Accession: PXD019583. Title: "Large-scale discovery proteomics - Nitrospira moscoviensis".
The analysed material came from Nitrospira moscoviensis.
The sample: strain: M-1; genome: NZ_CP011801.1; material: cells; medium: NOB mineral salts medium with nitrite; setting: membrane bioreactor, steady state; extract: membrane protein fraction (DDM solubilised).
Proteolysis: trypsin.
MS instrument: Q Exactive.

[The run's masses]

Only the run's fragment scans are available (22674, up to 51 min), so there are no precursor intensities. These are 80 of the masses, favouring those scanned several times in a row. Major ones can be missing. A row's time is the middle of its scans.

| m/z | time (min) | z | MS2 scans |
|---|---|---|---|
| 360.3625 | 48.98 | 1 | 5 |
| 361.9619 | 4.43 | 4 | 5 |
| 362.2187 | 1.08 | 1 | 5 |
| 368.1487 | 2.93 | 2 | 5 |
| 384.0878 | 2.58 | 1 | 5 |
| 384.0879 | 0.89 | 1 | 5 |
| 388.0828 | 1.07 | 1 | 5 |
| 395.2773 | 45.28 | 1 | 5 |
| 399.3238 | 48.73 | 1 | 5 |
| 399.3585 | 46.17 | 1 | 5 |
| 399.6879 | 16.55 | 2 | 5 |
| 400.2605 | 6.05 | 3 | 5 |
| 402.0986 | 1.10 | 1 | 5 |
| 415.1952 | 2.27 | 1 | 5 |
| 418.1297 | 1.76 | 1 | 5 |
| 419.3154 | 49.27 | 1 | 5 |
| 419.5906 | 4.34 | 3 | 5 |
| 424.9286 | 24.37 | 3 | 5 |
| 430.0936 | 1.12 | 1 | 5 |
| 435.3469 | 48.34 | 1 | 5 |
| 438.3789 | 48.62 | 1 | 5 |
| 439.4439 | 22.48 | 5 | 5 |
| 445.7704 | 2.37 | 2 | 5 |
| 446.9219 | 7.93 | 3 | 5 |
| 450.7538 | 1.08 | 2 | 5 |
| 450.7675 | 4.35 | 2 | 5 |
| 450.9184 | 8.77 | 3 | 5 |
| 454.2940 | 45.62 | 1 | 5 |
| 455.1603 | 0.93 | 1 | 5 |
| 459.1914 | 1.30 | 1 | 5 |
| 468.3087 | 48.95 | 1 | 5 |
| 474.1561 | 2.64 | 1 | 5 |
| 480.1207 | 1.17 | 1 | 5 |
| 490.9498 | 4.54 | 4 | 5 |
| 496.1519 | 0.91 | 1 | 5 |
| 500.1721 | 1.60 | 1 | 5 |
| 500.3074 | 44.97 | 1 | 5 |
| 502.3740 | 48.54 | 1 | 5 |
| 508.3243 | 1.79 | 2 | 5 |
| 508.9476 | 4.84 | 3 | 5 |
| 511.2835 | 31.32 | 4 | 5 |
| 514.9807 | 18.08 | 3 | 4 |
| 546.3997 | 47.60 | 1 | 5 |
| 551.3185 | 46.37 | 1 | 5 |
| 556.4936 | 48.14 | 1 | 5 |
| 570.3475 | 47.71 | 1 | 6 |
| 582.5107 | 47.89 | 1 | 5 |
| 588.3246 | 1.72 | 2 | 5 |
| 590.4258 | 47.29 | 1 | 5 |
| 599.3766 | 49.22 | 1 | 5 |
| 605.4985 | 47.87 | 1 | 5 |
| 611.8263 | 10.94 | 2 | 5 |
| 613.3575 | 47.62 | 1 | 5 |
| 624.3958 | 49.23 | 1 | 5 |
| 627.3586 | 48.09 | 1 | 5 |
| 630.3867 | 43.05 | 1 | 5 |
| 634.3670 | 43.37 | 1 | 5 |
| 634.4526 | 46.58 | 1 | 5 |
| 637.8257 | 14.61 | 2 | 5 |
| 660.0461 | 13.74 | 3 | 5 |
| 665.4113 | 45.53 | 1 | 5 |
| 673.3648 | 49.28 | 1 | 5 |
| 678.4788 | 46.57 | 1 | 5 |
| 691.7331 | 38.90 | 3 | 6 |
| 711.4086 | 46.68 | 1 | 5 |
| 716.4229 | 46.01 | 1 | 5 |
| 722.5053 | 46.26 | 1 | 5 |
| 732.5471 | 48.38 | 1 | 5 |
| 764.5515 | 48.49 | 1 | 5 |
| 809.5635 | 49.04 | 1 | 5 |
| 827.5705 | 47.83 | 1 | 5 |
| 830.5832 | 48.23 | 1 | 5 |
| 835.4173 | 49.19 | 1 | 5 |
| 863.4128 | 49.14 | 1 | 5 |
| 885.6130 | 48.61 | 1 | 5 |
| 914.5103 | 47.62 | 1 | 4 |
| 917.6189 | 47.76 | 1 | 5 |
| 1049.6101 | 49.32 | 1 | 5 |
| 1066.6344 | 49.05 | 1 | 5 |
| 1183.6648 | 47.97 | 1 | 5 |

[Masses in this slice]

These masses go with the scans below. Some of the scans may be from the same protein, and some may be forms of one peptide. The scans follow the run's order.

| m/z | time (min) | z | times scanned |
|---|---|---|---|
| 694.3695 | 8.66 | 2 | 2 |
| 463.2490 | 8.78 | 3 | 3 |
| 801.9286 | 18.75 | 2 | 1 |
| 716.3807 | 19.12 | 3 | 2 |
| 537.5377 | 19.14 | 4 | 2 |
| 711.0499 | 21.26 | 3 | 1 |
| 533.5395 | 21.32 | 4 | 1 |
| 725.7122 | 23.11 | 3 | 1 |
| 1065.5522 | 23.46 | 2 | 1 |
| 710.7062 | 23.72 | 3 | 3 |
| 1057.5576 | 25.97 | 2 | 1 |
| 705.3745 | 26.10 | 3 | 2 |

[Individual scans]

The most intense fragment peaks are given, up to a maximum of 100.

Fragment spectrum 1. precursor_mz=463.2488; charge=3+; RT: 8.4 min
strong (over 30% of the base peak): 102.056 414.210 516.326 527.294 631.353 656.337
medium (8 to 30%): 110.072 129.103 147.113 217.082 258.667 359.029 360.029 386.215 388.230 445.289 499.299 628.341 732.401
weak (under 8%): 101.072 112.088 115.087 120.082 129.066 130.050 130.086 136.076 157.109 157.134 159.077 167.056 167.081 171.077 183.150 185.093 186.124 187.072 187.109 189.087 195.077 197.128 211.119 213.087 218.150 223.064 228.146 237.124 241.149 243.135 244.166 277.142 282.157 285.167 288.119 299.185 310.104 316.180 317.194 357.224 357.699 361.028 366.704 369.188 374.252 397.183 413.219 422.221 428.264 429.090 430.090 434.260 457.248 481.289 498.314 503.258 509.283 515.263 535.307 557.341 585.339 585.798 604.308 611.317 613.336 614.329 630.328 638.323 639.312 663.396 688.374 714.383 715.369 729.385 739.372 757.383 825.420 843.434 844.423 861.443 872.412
Marked peaks: 147.113 = y1, 218.150 = y2, 374.252 = y3, 445.289 = y4, 516.326 = y5, 258.667 = y5^2+, 631.353 = y6, 316.180 = y6^2+, 732.401 = y7, 366.704 = y7^2+, 861.443 = y8, 228.146 = b2, 285.167 = b3, 414.210 = b4, 527.294 = b5, 656.337 = b6, 757.383 = b7, 872.412 = b8, 585.798 = b11^2+, 129.103 = y1-18, 130.086 = y1-17, 357.224 = y3-17, 428.264 = y4-17, 499.299 = y5-17, 614.329 = y6-17, 715.369 = y7-17, 357.699 = y7-18^2+, 843.434 = y8-18, 844.423 = y8-17, 422.221 = y8-18^2+, 211.119 = b2-17, 397.183 = b4-17, 509.283 = b5-18, 638.323 = b6-18, 639.312 = b6-17, 739.372 = b7-18, 386.215 = a4, 628.341 = a6, 729.385 = a7, 457.248 = precursor-18^3+, 101.072 = int(AG-28), 129.066 = int(AG), 159.077 = int(GE-28), 187.072 = int(GE), 189.087 = int(TD-28), 217.082 = int(TD), 243.135 = int(EL), 288.119 = int(TDA), 299.185 = int(AAR), 102.056 = Imm-E, 112.088 = Imm-R-17
Sequence: RAGELETDAARAK [99%]
Protein: OmpA-like domain-containing protein (NITMOv2_2507, A0A0K2GD97)

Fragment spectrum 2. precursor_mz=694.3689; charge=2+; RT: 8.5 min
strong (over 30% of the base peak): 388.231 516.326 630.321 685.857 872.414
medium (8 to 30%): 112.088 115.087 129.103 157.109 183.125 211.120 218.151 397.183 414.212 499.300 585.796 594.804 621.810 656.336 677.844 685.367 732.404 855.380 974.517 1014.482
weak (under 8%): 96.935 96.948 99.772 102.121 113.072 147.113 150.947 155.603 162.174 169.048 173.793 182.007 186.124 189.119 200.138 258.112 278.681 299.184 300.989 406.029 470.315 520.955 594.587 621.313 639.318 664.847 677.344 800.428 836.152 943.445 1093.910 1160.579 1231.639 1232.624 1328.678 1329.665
Same neutral mass as scan 1, in a different charge state and at about the same time. The peaks in common include scan 1's b4, b6, b8, b11^2+, y1, y2, y5 and y7.
Marked peaks: 147.113 = y1, 218.151 = y2, 516.326 = y5, 732.404 = y7, 974.517 = y9, 1160.579 = y11, 1231.639 = y12, 414.212 = b4, 656.336 = b6, 872.414 = b8, 943.445 = b9, 1014.482 = b10, 585.796 = b11^2+, 621.313 = b12^2+, 129.103 = y1-18, 200.138 = y2-18, 499.300 = y5-17, 211.120 = b2-17, 397.183 = b4-17, 639.318 = b6-17, 855.380 = b8-17, 685.367 = precursor-18^2+, 685.857 = precursor-17^2+, 299.184 = int(AAR), 112.088 = Imm-R-17
Sequence: RAGELETDAARAK [99%]
Protein: OmpA-like domain-containing protein (NITMOv2_2507, A0A0K2GD97)

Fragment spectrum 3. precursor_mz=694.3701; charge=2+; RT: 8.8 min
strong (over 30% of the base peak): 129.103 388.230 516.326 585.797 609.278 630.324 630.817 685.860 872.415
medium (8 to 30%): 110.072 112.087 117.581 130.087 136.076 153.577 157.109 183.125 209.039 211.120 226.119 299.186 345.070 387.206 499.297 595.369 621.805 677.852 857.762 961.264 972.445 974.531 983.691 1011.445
The same neutral mass as scan 1, at another charge and at about the same time. Shared peaks include that scan's b8, b11^2+ and y5.
Marked peaks: 516.326 = y5, 974.531 = y9, 872.415 = b8, 585.797 = b11^2+, 129.103 = y1-18, 130.087 = y1-17, 499.297 = y5-17, 211.120 = b2-17, 685.860 = precursor-17^2+, 112.087 = Imm-R-17
Sequence: RAGELETDAARAK [90%]
Protein: OmpA-like domain-containing protein (NITMOv2_2507, A0A0K2GD97)

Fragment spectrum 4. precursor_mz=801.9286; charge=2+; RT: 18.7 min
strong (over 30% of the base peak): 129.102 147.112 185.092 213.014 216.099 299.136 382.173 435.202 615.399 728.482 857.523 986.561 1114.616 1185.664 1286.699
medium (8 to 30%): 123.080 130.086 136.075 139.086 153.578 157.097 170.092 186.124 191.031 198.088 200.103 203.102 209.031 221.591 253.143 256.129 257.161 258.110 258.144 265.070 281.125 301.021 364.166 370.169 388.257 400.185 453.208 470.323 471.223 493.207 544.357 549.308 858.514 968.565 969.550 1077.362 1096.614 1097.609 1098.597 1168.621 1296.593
Marked peaks: 147.112 = y1, 388.257 = y3, 544.357 = y4, 615.399 = y5, 728.482 = y6, 857.523 = y7, 986.561 = y8, 1114.616 = y9, 1185.664 = y10, 1286.699 = y11, 216.099 = b3, 129.102 = y1-18, 130.086 = y1-17, 257.161 = y2-18, 258.144 = y2-17, 968.565 = y8-18, 969.550 = y8-17, 1096.614 = y9-18, 1097.609 = y9-17, 549.308 = y9-17^2+, 1168.621 = y10-17, 198.088 = b3-18, 299.136 = b4-18, 400.185 = b5-18, 471.223 = b6-18, 185.092 = int(TT-18), 200.103 = int(AQ), 203.102 = int(TT), 258.110 = int(QE)
Sequence: GGTTTAQEEIARLQK [99%]
Protein: OmpA-like domain-containing protein (NITMOv2_2507, A0A0K2GD97)

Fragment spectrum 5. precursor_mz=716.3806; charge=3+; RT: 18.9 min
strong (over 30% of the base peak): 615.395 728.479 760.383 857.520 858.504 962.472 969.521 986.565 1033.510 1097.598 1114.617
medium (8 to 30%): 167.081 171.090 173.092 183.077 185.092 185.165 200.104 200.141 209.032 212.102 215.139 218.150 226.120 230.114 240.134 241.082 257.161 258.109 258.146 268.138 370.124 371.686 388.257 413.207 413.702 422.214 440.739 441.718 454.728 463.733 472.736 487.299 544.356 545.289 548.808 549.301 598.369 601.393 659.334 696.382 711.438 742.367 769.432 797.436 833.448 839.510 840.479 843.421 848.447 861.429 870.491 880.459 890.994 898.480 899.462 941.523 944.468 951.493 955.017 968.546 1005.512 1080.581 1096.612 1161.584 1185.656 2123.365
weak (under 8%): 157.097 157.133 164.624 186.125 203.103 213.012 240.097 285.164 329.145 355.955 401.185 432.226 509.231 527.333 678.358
Against scan 4, this peptide measures about 544.28 Da heavier. Recurring here: scan 4's y3, y4, y5, y6, y7, y8, y9 and y10. Moved by the same mass: scan 4's b3 to 760.383 (b7 here).
Marked peaks: 388.257 = y3, 544.356 = y4, 615.395 = y5, 728.479 = y6, 857.520 = y7, 986.565 = y8, 1114.617 = y9, 1185.656 = y10, 285.164 = b2, 545.289 = b4, 659.334 = b6, 760.383 = b7, 861.429 = b8, 962.472 = b9, 1033.510 = b10, 1161.584 = b11, 257.161 = y2-18, 258.146 = y2-17, 527.333 = y4-17, 598.369 = y5-17, 711.438 = y6-17, 839.510 = y7-18, 840.479 = y7-17, 968.546 = y8-18, 969.521 = y8-17, 1096.612 = y9-18, 1097.598 = y9-17, 548.808 = y9-18^2+, 549.301 = y9-17^2+, 268.138 = b2-17, 696.382 = b7-64, 742.367 = b7-18, 371.686 = b7-18^2+, 843.421 = b8-18, 422.214 = b8-18^2+, 898.480 = b9-64, 944.468 = b9-18, 472.736 = b9-18^2+, 1005.512 = a10, 173.092 = int(TA), 185.092 = int(TT-18), 200.104 = int(AQ), 203.103 = int(TT), 230.114 = int(QE-28), 240.097 = int(QE-18), 258.109 = int(QE), 329.145 = int(AQE)
Sequence: QRLM[+15.9949]GGTTTAQEEIARLQK [90%] or RQLM[+15.9949]GGTTTAQEEIARLQK [10%]
These differ by one swap of neighbours.
Protein: OmpA-like domain-containing protein (NITMOv2_2507, A0A0K2GD97)

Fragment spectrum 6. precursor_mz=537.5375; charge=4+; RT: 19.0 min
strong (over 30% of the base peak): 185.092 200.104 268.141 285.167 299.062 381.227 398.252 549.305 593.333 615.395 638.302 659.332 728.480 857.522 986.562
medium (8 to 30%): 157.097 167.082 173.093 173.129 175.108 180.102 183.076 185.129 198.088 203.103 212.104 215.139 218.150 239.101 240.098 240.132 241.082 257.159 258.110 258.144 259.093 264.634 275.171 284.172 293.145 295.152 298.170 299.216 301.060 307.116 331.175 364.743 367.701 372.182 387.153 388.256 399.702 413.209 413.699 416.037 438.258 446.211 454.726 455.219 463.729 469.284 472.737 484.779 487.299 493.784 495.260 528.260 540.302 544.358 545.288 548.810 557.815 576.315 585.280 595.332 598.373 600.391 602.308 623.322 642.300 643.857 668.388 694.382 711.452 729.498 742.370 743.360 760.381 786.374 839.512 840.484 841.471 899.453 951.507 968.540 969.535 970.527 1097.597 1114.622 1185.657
The same neutral mass as scan 5, at another charge and at about the same time. Recurring here: scan 5's y3, y4, y5, y6, y7, y8, y9 and y10.
Marked peaks: 275.171 = y2, 388.256 = y3, 544.358 = y4, 615.395 = y5, 728.480 = y6, 364.743 = y6^2+, 857.522 = y7, 986.562 = y8, 493.784 = y8^2+, 1114.622 = y9, 557.815 = y9^2+, 1185.657 = y10, 593.333 = y10^2+, 643.857 = y11^2+, 694.382 = y12^2+, 285.167 = b2, 398.252 = b3, 545.288 = b4, 602.308 = b5, 659.332 = b6, 760.381 = b7, 257.159 = y2-18, 258.144 = y2-17, 598.373 = y5-17, 711.452 = y6-17, 839.512 = y7-18, 969.535 = y8-17, 484.779 = y8-18^2+, 1097.597 = y9-17, 548.810 = y9-18^2+, 549.305 = y9-17^2+, 268.141 = b2-17, 381.227 = b3-17, 528.260 = b4-17, 264.634 = b4-17^2+, 585.280 = b5-17, 293.145 = b5-17^2+, 595.332 = b6-64, 642.300 = b6-17, 742.370 = b7-18, 372.182 = b7-17^2+, 472.737 = b9-18^2+, 173.093 = int(TA), 175.108 = int(TT-28), 185.092 = int(TT-18), 185.129 = int(IA), 200.104 = int(AQ), 203.103 = int(TT), 240.098 = int(QE-18), 241.082 = int(EE-18), 258.110 = int(QE), 259.093 = int(EE), 387.153 = int(QEE)
Sequence: QRLM[+15.9949]GGTTTAQEEIARLQK [99%]
Protein: OmpA-like domain-containing protein (NITMOv2_2507, A0A0K2GD97)

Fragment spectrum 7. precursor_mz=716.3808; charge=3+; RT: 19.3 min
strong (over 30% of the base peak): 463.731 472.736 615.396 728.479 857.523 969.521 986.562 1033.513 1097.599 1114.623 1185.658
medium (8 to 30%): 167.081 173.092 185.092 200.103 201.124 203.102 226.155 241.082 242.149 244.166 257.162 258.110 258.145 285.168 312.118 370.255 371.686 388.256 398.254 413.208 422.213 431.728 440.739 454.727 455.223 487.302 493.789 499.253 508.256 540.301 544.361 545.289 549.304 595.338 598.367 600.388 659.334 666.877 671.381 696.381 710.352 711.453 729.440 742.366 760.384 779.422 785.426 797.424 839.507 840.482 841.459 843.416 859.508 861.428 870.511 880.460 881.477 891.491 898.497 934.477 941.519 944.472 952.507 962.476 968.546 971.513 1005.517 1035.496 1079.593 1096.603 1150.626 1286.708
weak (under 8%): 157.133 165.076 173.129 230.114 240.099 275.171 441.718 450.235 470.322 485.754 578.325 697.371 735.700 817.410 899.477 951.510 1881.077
The same neutral mass as scan 6, at another charge and at about the same time. Recurring here: scan 6's y4, y5, y6, y7, y8, y8^2+, y9 and y10.
Marked peaks: 275.171 = y2, 388.256 = y3, 544.361 = y4, 615.396 = y5, 728.479 = y6, 857.523 = y7, 986.562 = y8, 493.789 = y8^2+, 1114.623 = y9, 1185.658 = y10, 1286.708 = y11, 285.168 = b2, 398.254 = b3, 545.289 = b4, 659.334 = b6, 760.384 = b7, 861.428 = b8, 962.476 = b9, 1033.513 = b10, 257.162 = y2-18, 258.145 = y2-17, 598.367 = y5-17, 711.453 = y6-17, 839.507 = y7-18, 968.546 = y8-18, 1096.603 = y9-18, 1097.599 = y9-17, 549.304 = y9-17^2+, 696.381 = b7-64, 742.366 = b7-18, 371.686 = b7-18^2+, 797.424 = b8-64, 843.416 = b8-18, 422.213 = b8-18^2+, 944.472 = b9-18, 472.736 = b9-18^2+, 969.521 = b10-64, 508.256 = b10-18^2+, 370.255 = a3, 934.477 = a9, 1005.517 = a10, 173.092 = int(TA), 185.092 = int(TT-18), 200.103 = int(AQ), 203.102 = int(TT), 230.114 = int(QE-28), 240.099 = int(QE-18), 242.149 = int(LQ), 258.110 = int(QE)
Sequence: QRLM[+15.9949]GGTTTAQEEIARLQK [90%] or RQLM[+15.9949]GGTTTAQEEIARLQK [10%]
These differ by one swap of neighbours.
Protein: OmpA-like domain-containing protein (NITMOv2_2507, A0A0K2GD97)

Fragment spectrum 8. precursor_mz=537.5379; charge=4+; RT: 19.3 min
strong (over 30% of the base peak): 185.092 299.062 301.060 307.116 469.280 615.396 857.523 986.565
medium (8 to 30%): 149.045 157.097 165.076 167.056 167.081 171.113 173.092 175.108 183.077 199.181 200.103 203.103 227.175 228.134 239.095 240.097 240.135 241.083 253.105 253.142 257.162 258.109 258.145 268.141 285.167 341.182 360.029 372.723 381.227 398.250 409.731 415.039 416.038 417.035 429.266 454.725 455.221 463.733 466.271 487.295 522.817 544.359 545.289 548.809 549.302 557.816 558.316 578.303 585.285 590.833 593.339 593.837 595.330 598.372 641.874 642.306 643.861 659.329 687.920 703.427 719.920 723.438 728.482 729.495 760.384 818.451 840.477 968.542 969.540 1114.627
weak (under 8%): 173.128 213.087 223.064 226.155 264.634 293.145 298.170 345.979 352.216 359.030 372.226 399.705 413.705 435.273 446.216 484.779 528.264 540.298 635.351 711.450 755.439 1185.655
The same precursor as scan 6 and at about the same time. Shared peaks include scan 6's y6, y7, y8, y9, y9^2+, y10, y10^2+ and y11^2+.
Marked peaks: 544.359 = y4, 615.396 = y5, 728.482 = y6, 857.523 = y7, 429.266 = y7^2+, 986.565 = y8, 1114.627 = y9, 557.816 = y9^2+, 1185.655 = y10, 593.339 = y10^2+, 643.861 = y11^2+, 285.167 = b2, 398.250 = b3, 545.289 = b4, 659.329 = b6, 760.384 = b7, 257.162 = y2-18, 258.145 = y2-17, 598.372 = y5-17, 711.450 = y6-17, 969.540 = y8-17, 484.779 = y8-18^2+, 548.809 = y9-18^2+, 549.302 = y9-17^2+, 635.351 = y11-17^2+, 268.141 = b2-17, 381.227 = b3-17, 528.264 = b4-17, 264.634 = b4-17^2+, 585.285 = b5-17, 293.145 = b5-17^2+, 595.330 = b6-64, 642.306 = b6-17, 558.316 = y9^2+ isotope, 593.837 = y10^2+ isotope
Sequence: QRLM[+15.9949]GGTTTAQEEIARLQK [99%]
Protein: OmpA-like domain-containing protein (NITMOv2_2507, A0A0K2GD97)

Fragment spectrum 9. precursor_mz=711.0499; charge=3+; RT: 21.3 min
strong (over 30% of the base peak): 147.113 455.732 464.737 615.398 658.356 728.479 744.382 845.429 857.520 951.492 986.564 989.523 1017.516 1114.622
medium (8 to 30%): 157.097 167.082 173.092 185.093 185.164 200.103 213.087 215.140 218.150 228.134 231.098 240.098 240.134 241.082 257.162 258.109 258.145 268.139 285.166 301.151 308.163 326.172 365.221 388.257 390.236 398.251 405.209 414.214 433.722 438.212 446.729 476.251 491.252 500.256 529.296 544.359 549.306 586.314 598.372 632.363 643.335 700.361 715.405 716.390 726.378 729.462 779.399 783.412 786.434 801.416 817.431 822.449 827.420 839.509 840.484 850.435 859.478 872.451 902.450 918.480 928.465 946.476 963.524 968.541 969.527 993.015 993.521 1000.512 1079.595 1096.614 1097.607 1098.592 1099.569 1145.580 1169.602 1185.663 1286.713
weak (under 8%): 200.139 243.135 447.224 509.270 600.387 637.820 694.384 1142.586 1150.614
Against scan 5, the neutral mass is about 15.99 Da lighter. The peaks in common include scan 5's y3, y4, y5, y6, y7, y8, y9 and y10. Shifted by that mass: scan 5's b4 to 529.296, b6 to 643.335, b7 to 744.382, b8 to 845.429, b9 to 946.476.
Marked peaks: 147.113 = y1, 388.257 = y3, 544.359 = y4, 615.398 = y5, 728.479 = y6, 857.520 = y7, 986.564 = y8, 1114.622 = y9, 1185.663 = y10, 1286.713 = y11, 694.384 = y12^2+, 285.166 = b2, 398.251 = b3, 529.296 = b4, 586.314 = b5, 643.335 = b6, 744.382 = b7, 845.429 = b8, 946.476 = b9, 1017.516 = b10, 509.270 = b10^2+, 1145.580 = b11, 637.820 = b12^2+, 872.451 = b16^2+, 993.015 = b18^2+, 257.162 = y2-18, 258.145 = y2-17, 598.372 = y5-17, 839.509 = y7-18, 840.484 = y7-17, 968.541 = y8-18, 969.527 = y8-17, 1096.614 = y9-18, 1097.607 = y9-17, 549.306 = y9-17^2+, 993.521 = y18-17^2+, 268.139 = b2-17, 726.378 = b7-18, 827.420 = b8-18, 414.214 = b8-18^2+, 928.465 = b9-18, 464.737 = b9-18^2+, 500.256 = b10-18^2+, 716.390 = a7, 817.431 = a8, 918.480 = a9, 989.523 = a10, 173.092 = int(TA), 200.103 = int(AQ), 215.140 = int(EI-28), 240.098 = int(QE-18), 243.135 = int(EI), 258.109 = int(QE), 301.151 = int(TAQ)
Sequence: QRLMGGTTTAQEEIARLQK [95%] or RQLMGGTTTAQEEIARLQK [5%]
These differ by one swap of neighbours.
Protein: OmpA-like domain-containing protein (NITMOv2_2507, A0A0K2GD97)

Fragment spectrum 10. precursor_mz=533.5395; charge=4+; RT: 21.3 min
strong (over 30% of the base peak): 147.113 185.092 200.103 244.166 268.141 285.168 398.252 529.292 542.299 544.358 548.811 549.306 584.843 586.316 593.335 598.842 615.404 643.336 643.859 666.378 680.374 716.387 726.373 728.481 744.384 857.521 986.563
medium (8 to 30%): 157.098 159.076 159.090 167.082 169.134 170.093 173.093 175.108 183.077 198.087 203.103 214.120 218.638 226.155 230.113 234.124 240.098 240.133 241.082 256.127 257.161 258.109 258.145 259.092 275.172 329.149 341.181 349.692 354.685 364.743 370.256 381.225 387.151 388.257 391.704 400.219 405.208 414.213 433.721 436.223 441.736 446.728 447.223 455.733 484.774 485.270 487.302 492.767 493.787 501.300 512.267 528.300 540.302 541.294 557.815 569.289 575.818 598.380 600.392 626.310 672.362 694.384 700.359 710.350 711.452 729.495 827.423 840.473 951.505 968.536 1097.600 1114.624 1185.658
Same neutral mass as scan 9, in a different charge state and at about the same time. The peaks in common include that scan's y3, y4, y6, y7, y8, y9, y10 and y12^2+.
Marked peaks: 147.113 = y1, 275.172 = y2, 388.257 = y3, 544.358 = y4, 728.481 = y6, 364.743 = y6^2+, 857.521 = y7, 986.563 = y8, 493.787 = y8^2+, 1114.624 = y9, 557.815 = y9^2+, 1185.658 = y10, 593.335 = y10^2+, 643.859 = y11^2+, 694.384 = y12^2+, 285.168 = b2, 398.252 = b3, 529.292 = b4, 586.316 = b5, 643.336 = b6, 744.384 = b7, 257.161 = y2-18, 258.145 = y2-17, 711.452 = y6-17, 485.270 = y8-17^2+, 1097.600 = y9-17, 548.811 = y9-18^2+, 549.306 = y9-17^2+, 268.141 = b2-17, 381.225 = b3-17, 512.267 = b4-17, 569.289 = b5-17, 626.310 = b6-17, 726.373 = b7-18, 827.423 = b8-18, 414.213 = b8-18^2+, 370.256 = a3, 501.300 = a4, 716.387 = a7, 159.076 = int(GT), 173.093 = int(TA), 175.108 = int(TT-28), 185.092 = int(TT-18), 200.103 = int(AQ), 203.103 = int(TT), 230.113 = int(QE-28), 240.098 = int(QE-18), 241.082 = int(EE-18), 258.109 = int(QE), 259.092 = int(EE), 329.149 = int(AQE), 387.151 = int(QEE)
Sequence: QRLMGGTTTAQEEIARLQK [98%]
Protein: OmpA-like domain-containing protein (NITMOv2_2507, A0A0K2GD97)

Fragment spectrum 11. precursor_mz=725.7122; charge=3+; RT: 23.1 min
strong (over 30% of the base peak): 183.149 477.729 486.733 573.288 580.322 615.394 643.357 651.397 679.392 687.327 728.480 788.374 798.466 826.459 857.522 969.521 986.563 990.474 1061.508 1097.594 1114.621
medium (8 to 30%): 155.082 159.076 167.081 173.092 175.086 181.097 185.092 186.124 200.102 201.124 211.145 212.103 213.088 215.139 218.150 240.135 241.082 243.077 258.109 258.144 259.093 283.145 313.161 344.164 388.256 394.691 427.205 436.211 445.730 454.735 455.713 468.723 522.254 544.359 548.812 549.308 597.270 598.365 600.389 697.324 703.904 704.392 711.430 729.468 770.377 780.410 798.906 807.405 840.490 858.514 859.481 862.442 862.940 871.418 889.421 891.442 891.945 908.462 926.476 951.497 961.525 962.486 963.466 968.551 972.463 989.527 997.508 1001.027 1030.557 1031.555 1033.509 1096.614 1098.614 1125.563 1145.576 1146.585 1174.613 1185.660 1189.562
Relative to scan 8, the neutral mass is about 27.99 Da heavier. Recurring here: that scan's y4, y5, y6, y7, y8, y9 and y10. Shifted by that mass: scan 8's b2 to 313.161, b4 to 573.288, b6 to 687.327, b7 to 788.374.
Marked peaks: 388.256 = y3, 544.359 = y4, 615.394 = y5, 728.480 = y6, 857.522 = y7, 986.563 = y8, 1114.621 = y9, 1185.660 = y10, 313.161 = b2, 573.288 = b4, 687.327 = b6, 344.164 = b6^2+, 788.374 = b7, 394.691 = b7^2+, 889.421 = b8, 990.474 = b9, 1061.508 = b10, 1189.562 = b11, 258.144 = y2-17, 598.365 = y5-17, 840.490 = y7-17, 968.551 = y8-18, 1096.614 = y9-18, 1097.594 = y9-17, 548.812 = y9-18^2+, 549.308 = y9-17^2+, 1001.027 = y18-18^2+, 871.418 = b8-18, 436.211 = b8-18^2+, 926.476 = b9-64, 972.463 = b9-18, 486.733 = b9-18^2+, 997.508 = b10-64, 522.254 = b10-18^2+, 1125.563 = b11-64, 1033.509 = a10, 155.082 = int(TA-18), 159.076 = int(GT), 173.092 = int(TA), 200.102 = int(AQ), 241.082 = int(EE-18), 258.109 = int(QE), 259.093 = int(EE)
Sequence: [+27.9949]-QRLM[+15.9949]GGTTTAQEEIARLQK [90%]
Protein: OmpA-like domain-containing protein (NITMOv2_2507, A0A0K2GD97)

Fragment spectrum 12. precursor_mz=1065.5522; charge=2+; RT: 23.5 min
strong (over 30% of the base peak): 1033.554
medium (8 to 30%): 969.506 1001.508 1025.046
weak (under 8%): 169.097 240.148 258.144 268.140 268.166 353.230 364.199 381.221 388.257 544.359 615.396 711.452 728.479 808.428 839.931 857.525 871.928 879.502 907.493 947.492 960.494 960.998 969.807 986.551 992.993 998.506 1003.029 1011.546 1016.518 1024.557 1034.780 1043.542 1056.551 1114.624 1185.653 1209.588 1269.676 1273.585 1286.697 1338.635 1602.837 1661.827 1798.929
Relative to scan 5, this peptide measures about 17.03 Da lighter. The peaks in common include scan 5's y3, y4, y5, y6, y7, y8, y9 and y10. Moved by the same mass: that scan's b2 to 268.140.
Marked peaks: 388.257 = y3, 544.359 = y4, 615.396 = y5, 728.479 = y6, 857.525 = y7, 986.551 = y8, 1114.624 = y9, 1185.653 = y10, 1286.697 = y11, 1602.837 = y15, 268.140 = b2, 381.221 = b3, 1273.585 = b12, 871.928 = b16^2+, 258.144 = y2-17, 711.452 = y6-17, 1269.676 = y11-17, 1001.508 = y18-17^2+, 364.199 = b3-17, 1209.588 = b12-64, 1338.635 = b13-64, 240.148 = a2, 353.230 = a3, 1033.554 = precursor-64^2+, 1056.551 = precursor-18^2+
Sequence: [-17.0265]-QRLM[+15.9949]GGTTTAQEEIARLQK [99%]
Protein: OmpA-like domain-containing protein (NITMOv2_2507, A0A0K2GD97)

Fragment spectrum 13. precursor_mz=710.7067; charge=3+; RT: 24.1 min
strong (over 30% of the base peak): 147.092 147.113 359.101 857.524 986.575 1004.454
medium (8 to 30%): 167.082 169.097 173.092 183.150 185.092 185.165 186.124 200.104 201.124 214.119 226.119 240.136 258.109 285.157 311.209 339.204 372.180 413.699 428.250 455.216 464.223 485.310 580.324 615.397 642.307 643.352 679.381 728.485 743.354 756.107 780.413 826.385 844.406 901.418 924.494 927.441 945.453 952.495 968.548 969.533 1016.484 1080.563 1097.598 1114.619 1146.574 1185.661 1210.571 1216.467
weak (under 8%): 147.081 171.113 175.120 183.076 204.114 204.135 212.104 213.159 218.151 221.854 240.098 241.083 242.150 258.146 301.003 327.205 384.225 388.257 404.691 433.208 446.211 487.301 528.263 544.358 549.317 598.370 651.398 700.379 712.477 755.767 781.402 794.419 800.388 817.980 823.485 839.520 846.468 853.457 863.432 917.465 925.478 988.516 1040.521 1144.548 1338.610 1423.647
Same neutral mass as scan 12, in a different charge state. The peaks in common include scan 12's y3, y4, y5, y6, y7, y9 and y10.
Marked peaks: 147.113 = y1, 388.257 = y3, 544.358 = y4, 615.397 = y5, 728.485 = y6, 857.524 = y7, 986.575 = y8, 1114.619 = y9, 1185.661 = y10, 528.263 = b4, 642.307 = b6, 743.354 = b7, 372.180 = b7^2+, 844.406 = b8, 945.453 = b9, 1016.484 = b10, 1144.548 = b11, 258.146 = y2-17, 598.370 = y5-17, 839.520 = y7-18, 968.548 = y8-18, 969.533 = y8-17, 1097.598 = y9-17, 826.385 = b8-18, 413.699 = b8-18^2+, 927.441 = b9-18, 464.223 = b9-18^2+, 952.495 = b10-64
Sequence: [-17.0265]-QRLM[+15.9949]GGTTTAQEEIARLQK [99%]
Protein: OmpA-like domain-containing protein (NITMOv2_2507, A0A0K2GD97)

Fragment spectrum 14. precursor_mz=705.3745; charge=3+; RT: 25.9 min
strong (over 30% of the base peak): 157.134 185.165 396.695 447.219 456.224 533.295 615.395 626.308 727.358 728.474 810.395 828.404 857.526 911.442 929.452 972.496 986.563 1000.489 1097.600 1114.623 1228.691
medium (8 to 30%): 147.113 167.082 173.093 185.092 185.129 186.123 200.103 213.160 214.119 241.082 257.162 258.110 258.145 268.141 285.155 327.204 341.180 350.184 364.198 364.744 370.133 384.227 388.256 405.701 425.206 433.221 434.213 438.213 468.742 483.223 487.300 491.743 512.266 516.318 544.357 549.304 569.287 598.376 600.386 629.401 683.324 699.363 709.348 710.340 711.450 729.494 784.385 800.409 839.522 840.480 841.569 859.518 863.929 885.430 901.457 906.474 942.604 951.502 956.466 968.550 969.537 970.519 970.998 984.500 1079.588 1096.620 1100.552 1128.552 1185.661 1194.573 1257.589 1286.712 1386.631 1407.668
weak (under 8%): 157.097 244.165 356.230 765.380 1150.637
Against scan 12, the neutral mass is about 15.99 Da lighter. The peaks in common include that scan's y4, y5, y6, y7, y8, y9, y10 and y11. Shifted by that mass, divided by the ion's charge: that scan's b12 to 1257.589, b16^2+ to 863.929.
Marked peaks: 147.113 = y1, 388.256 = y3, 544.357 = y4, 615.395 = y5, 728.474 = y6, 364.744 = y6^2+, 857.526 = y7, 986.563 = y8, 1114.623 = y9, 1185.661 = y10, 1286.712 = y11, 268.141 = b2, 512.266 = b4, 569.287 = b5, 626.308 = b6, 727.358 = b7, 828.404 = b8, 929.452 = b9, 1000.489 = b10, 1128.552 = b11, 1257.589 = b12, 1386.631 = b13, 863.929 = b16^2+, 984.500 = b18^2+, 257.162 = y2-18, 258.145 = y2-17, 711.450 = y6-17, 356.230 = y6-17^2+, 968.550 = y8-18, 969.537 = y8-17, 1096.620 = y9-18, 1097.600 = y9-17, 549.304 = y9-17^2+, 364.198 = b3-17, 709.348 = b7-18, 810.395 = b8-18, 405.701 = b8-18^2+, 911.442 = b9-18, 456.224 = b9-18^2+, 491.743 = b10-18^2+, 800.409 = a8, 901.457 = a9, 972.496 = a10, 1100.552 = a11, 699.363 = precursor-18^3+, 157.134 = int(IA-28), 173.093 = int(TA), 185.129 = int(IA), 200.103 = int(AQ), 258.110 = int(QE)
Sequence: [-17.0265]-QRLMGGTTTAQEEIARLQK [99%]
Protein: OmpA-like domain-containing protein (NITMOv2_2507, A0A0K2GD97)

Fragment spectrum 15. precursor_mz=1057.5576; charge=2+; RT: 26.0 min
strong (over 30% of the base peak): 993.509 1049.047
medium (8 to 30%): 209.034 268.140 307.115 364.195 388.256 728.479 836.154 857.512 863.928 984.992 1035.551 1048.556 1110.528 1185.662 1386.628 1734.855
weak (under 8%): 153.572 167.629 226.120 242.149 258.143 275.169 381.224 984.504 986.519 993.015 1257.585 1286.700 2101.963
The same neutral mass as scan 14, in a different charge state and at about the same time. Recurring here: scan 14's b13, b16^2+, b18^2+, y3, y6, y7, y10 and y11.
Marked peaks: 275.169 = y2, 388.256 = y3, 728.479 = y6, 857.512 = y7, 1185.662 = y10, 1286.700 = y11, 268.140 = b2, 381.224 = b3, 1257.585 = b12, 1386.628 = b13, 863.928 = b16^2+, 984.504 = b18^2+, 258.143 = y2-17, 993.015 = y18-18^2+, 993.509 = y18-17^2+, 364.195 = b3-17, 1110.528 = b11-18, 1048.556 = precursor-18^2+, 1049.047 = precursor-17^2+, 242.149 = int(LQ)
Sequence: [-17.0265]-QRLMGGTTTAQEEIARLQK [99%]
Protein: OmpA-like domain-containing protein (NITMOv2_2507, A0A0K2GD97)

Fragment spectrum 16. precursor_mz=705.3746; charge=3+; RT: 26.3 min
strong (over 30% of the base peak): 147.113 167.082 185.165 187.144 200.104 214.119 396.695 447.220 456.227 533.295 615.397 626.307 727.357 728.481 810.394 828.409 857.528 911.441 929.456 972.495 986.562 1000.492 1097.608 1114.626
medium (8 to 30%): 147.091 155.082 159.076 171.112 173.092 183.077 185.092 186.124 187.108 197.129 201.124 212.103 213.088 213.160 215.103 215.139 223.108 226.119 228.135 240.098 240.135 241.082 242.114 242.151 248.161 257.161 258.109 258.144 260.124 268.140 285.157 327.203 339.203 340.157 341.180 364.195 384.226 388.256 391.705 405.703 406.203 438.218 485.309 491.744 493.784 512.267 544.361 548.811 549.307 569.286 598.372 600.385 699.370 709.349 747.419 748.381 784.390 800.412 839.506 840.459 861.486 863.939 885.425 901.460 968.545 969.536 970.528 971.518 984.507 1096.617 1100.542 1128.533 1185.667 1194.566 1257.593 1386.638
Same precursor as scan 14 and at about the same time. Shared peaks include that scan's y3, y4, y5, y6, y7, y8, y9 and y10.
Marked peaks: 147.113 = y1, 388.256 = y3, 544.361 = y4, 615.397 = y5, 728.481 = y6, 857.528 = y7, 986.562 = y8, 493.784 = y8^2+, 1114.626 = y9, 1185.667 = y10, 268.140 = b2, 512.267 = b4, 569.286 = b5, 626.307 = b6, 727.357 = b7, 828.409 = b8, 929.456 = b9, 1000.492 = b10, 1128.533 = b11, 1257.593 = b12, 1386.638 = b13, 863.939 = b16^2+, 984.507 = b18^2+, 257.161 = y2-18, 258.144 = y2-17, 598.372 = y5-17, 839.506 = y7-18, 968.545 = y8-18, 969.536 = y8-17, 1096.617 = y9-18, 1097.608 = y9-17, 548.811 = y9-18^2+, 549.307 = y9-17^2+, 364.195 = b3-17, 709.349 = b7-18, 810.394 = b8-18, 405.703 = b8-18^2+, 911.441 = b9-18, 456.227 = b9-18^2+, 491.744 = b10-18^2+, 800.412 = a8, 901.460 = a9, 972.495 = a10, 699.370 = precursor-18^3+, 155.082 = int(TA-18), 159.076 = int(GT), 173.092 = int(TA), 200.104 = int(AQ), 240.098 = int(QE-18), 242.114 = int(GTT-18), 242.151 = int(LQ), 258.109 = int(QE), 260.124 = int(GTT)
Sequence: [-17.0265]-QRLMGGTTTAQEEIARLQK [99%]
Protein: OmpA-like domain-containing protein (NITMOv2_2507, A0A0K2GD97)

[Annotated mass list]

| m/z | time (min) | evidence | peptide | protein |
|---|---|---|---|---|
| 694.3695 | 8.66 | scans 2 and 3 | RAGELETDAARAK | OmpA-like domain-containing protein (A0A0K2GD97) |
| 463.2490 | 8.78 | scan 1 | RAGELETDAARAK | OmpA-like domain-containing protein (A0A0K2GD97) |
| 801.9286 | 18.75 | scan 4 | GGTTTAQEEIARLQK | OmpA-like domain-containing protein (A0A0K2GD97) |
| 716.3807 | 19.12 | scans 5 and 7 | QRLM[+15.9949]GGTTTAQEEIARLQK | OmpA-like domain-containing protein (A0A0K2GD97) |
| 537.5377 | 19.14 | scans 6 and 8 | QRLM[+15.9949]GGTTTAQEEIARLQK | OmpA-like domain-containing protein (A0A0K2GD97) |
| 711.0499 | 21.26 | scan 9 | QRLMGGTTTAQEEIARLQK | OmpA-like domain-containing protein (A0A0K2GD97) |
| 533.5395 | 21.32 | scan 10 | QRLMGGTTTAQEEIARLQK | OmpA-like domain-containing protein (A0A0K2GD97) |
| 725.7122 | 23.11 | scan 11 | [+27.9949]-QRLM[+15.9949]GGTTTAQEEIARLQK | OmpA-like domain-containing protein (A0A0K2GD97) |
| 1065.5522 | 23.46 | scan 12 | [-17.0265]-QRLM[+15.9949]GGTTTAQEEIARLQK | OmpA-like domain-containing protein (A0A0K2GD97) |
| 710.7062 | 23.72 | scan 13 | [-17.0265]-QRLM[+15.9949]GGTTTAQEEIARLQK | OmpA-like domain-containing protein (A0A0K2GD97) |
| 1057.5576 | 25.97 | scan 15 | [-17.0265]-QRLMGGTTTAQEEIARLQK | OmpA-like domain-containing protein (A0A0K2GD97) |
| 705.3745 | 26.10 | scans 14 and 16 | [-17.0265]-QRLMGGTTTAQEEIARLQK | OmpA-like domain-containing protein (A0A0K2GD97) |

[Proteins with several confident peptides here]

- Scans 1, 2, 3, 4, 5, 6, 7, 8, 9, 10, 11, 12, 13, 14, 15 and 16: 3 peptides of OmpA-like domain-containing protein (NITMOv2_2507, A0A0K2GD97). These scans cover residues 202-233 of its 513 residues.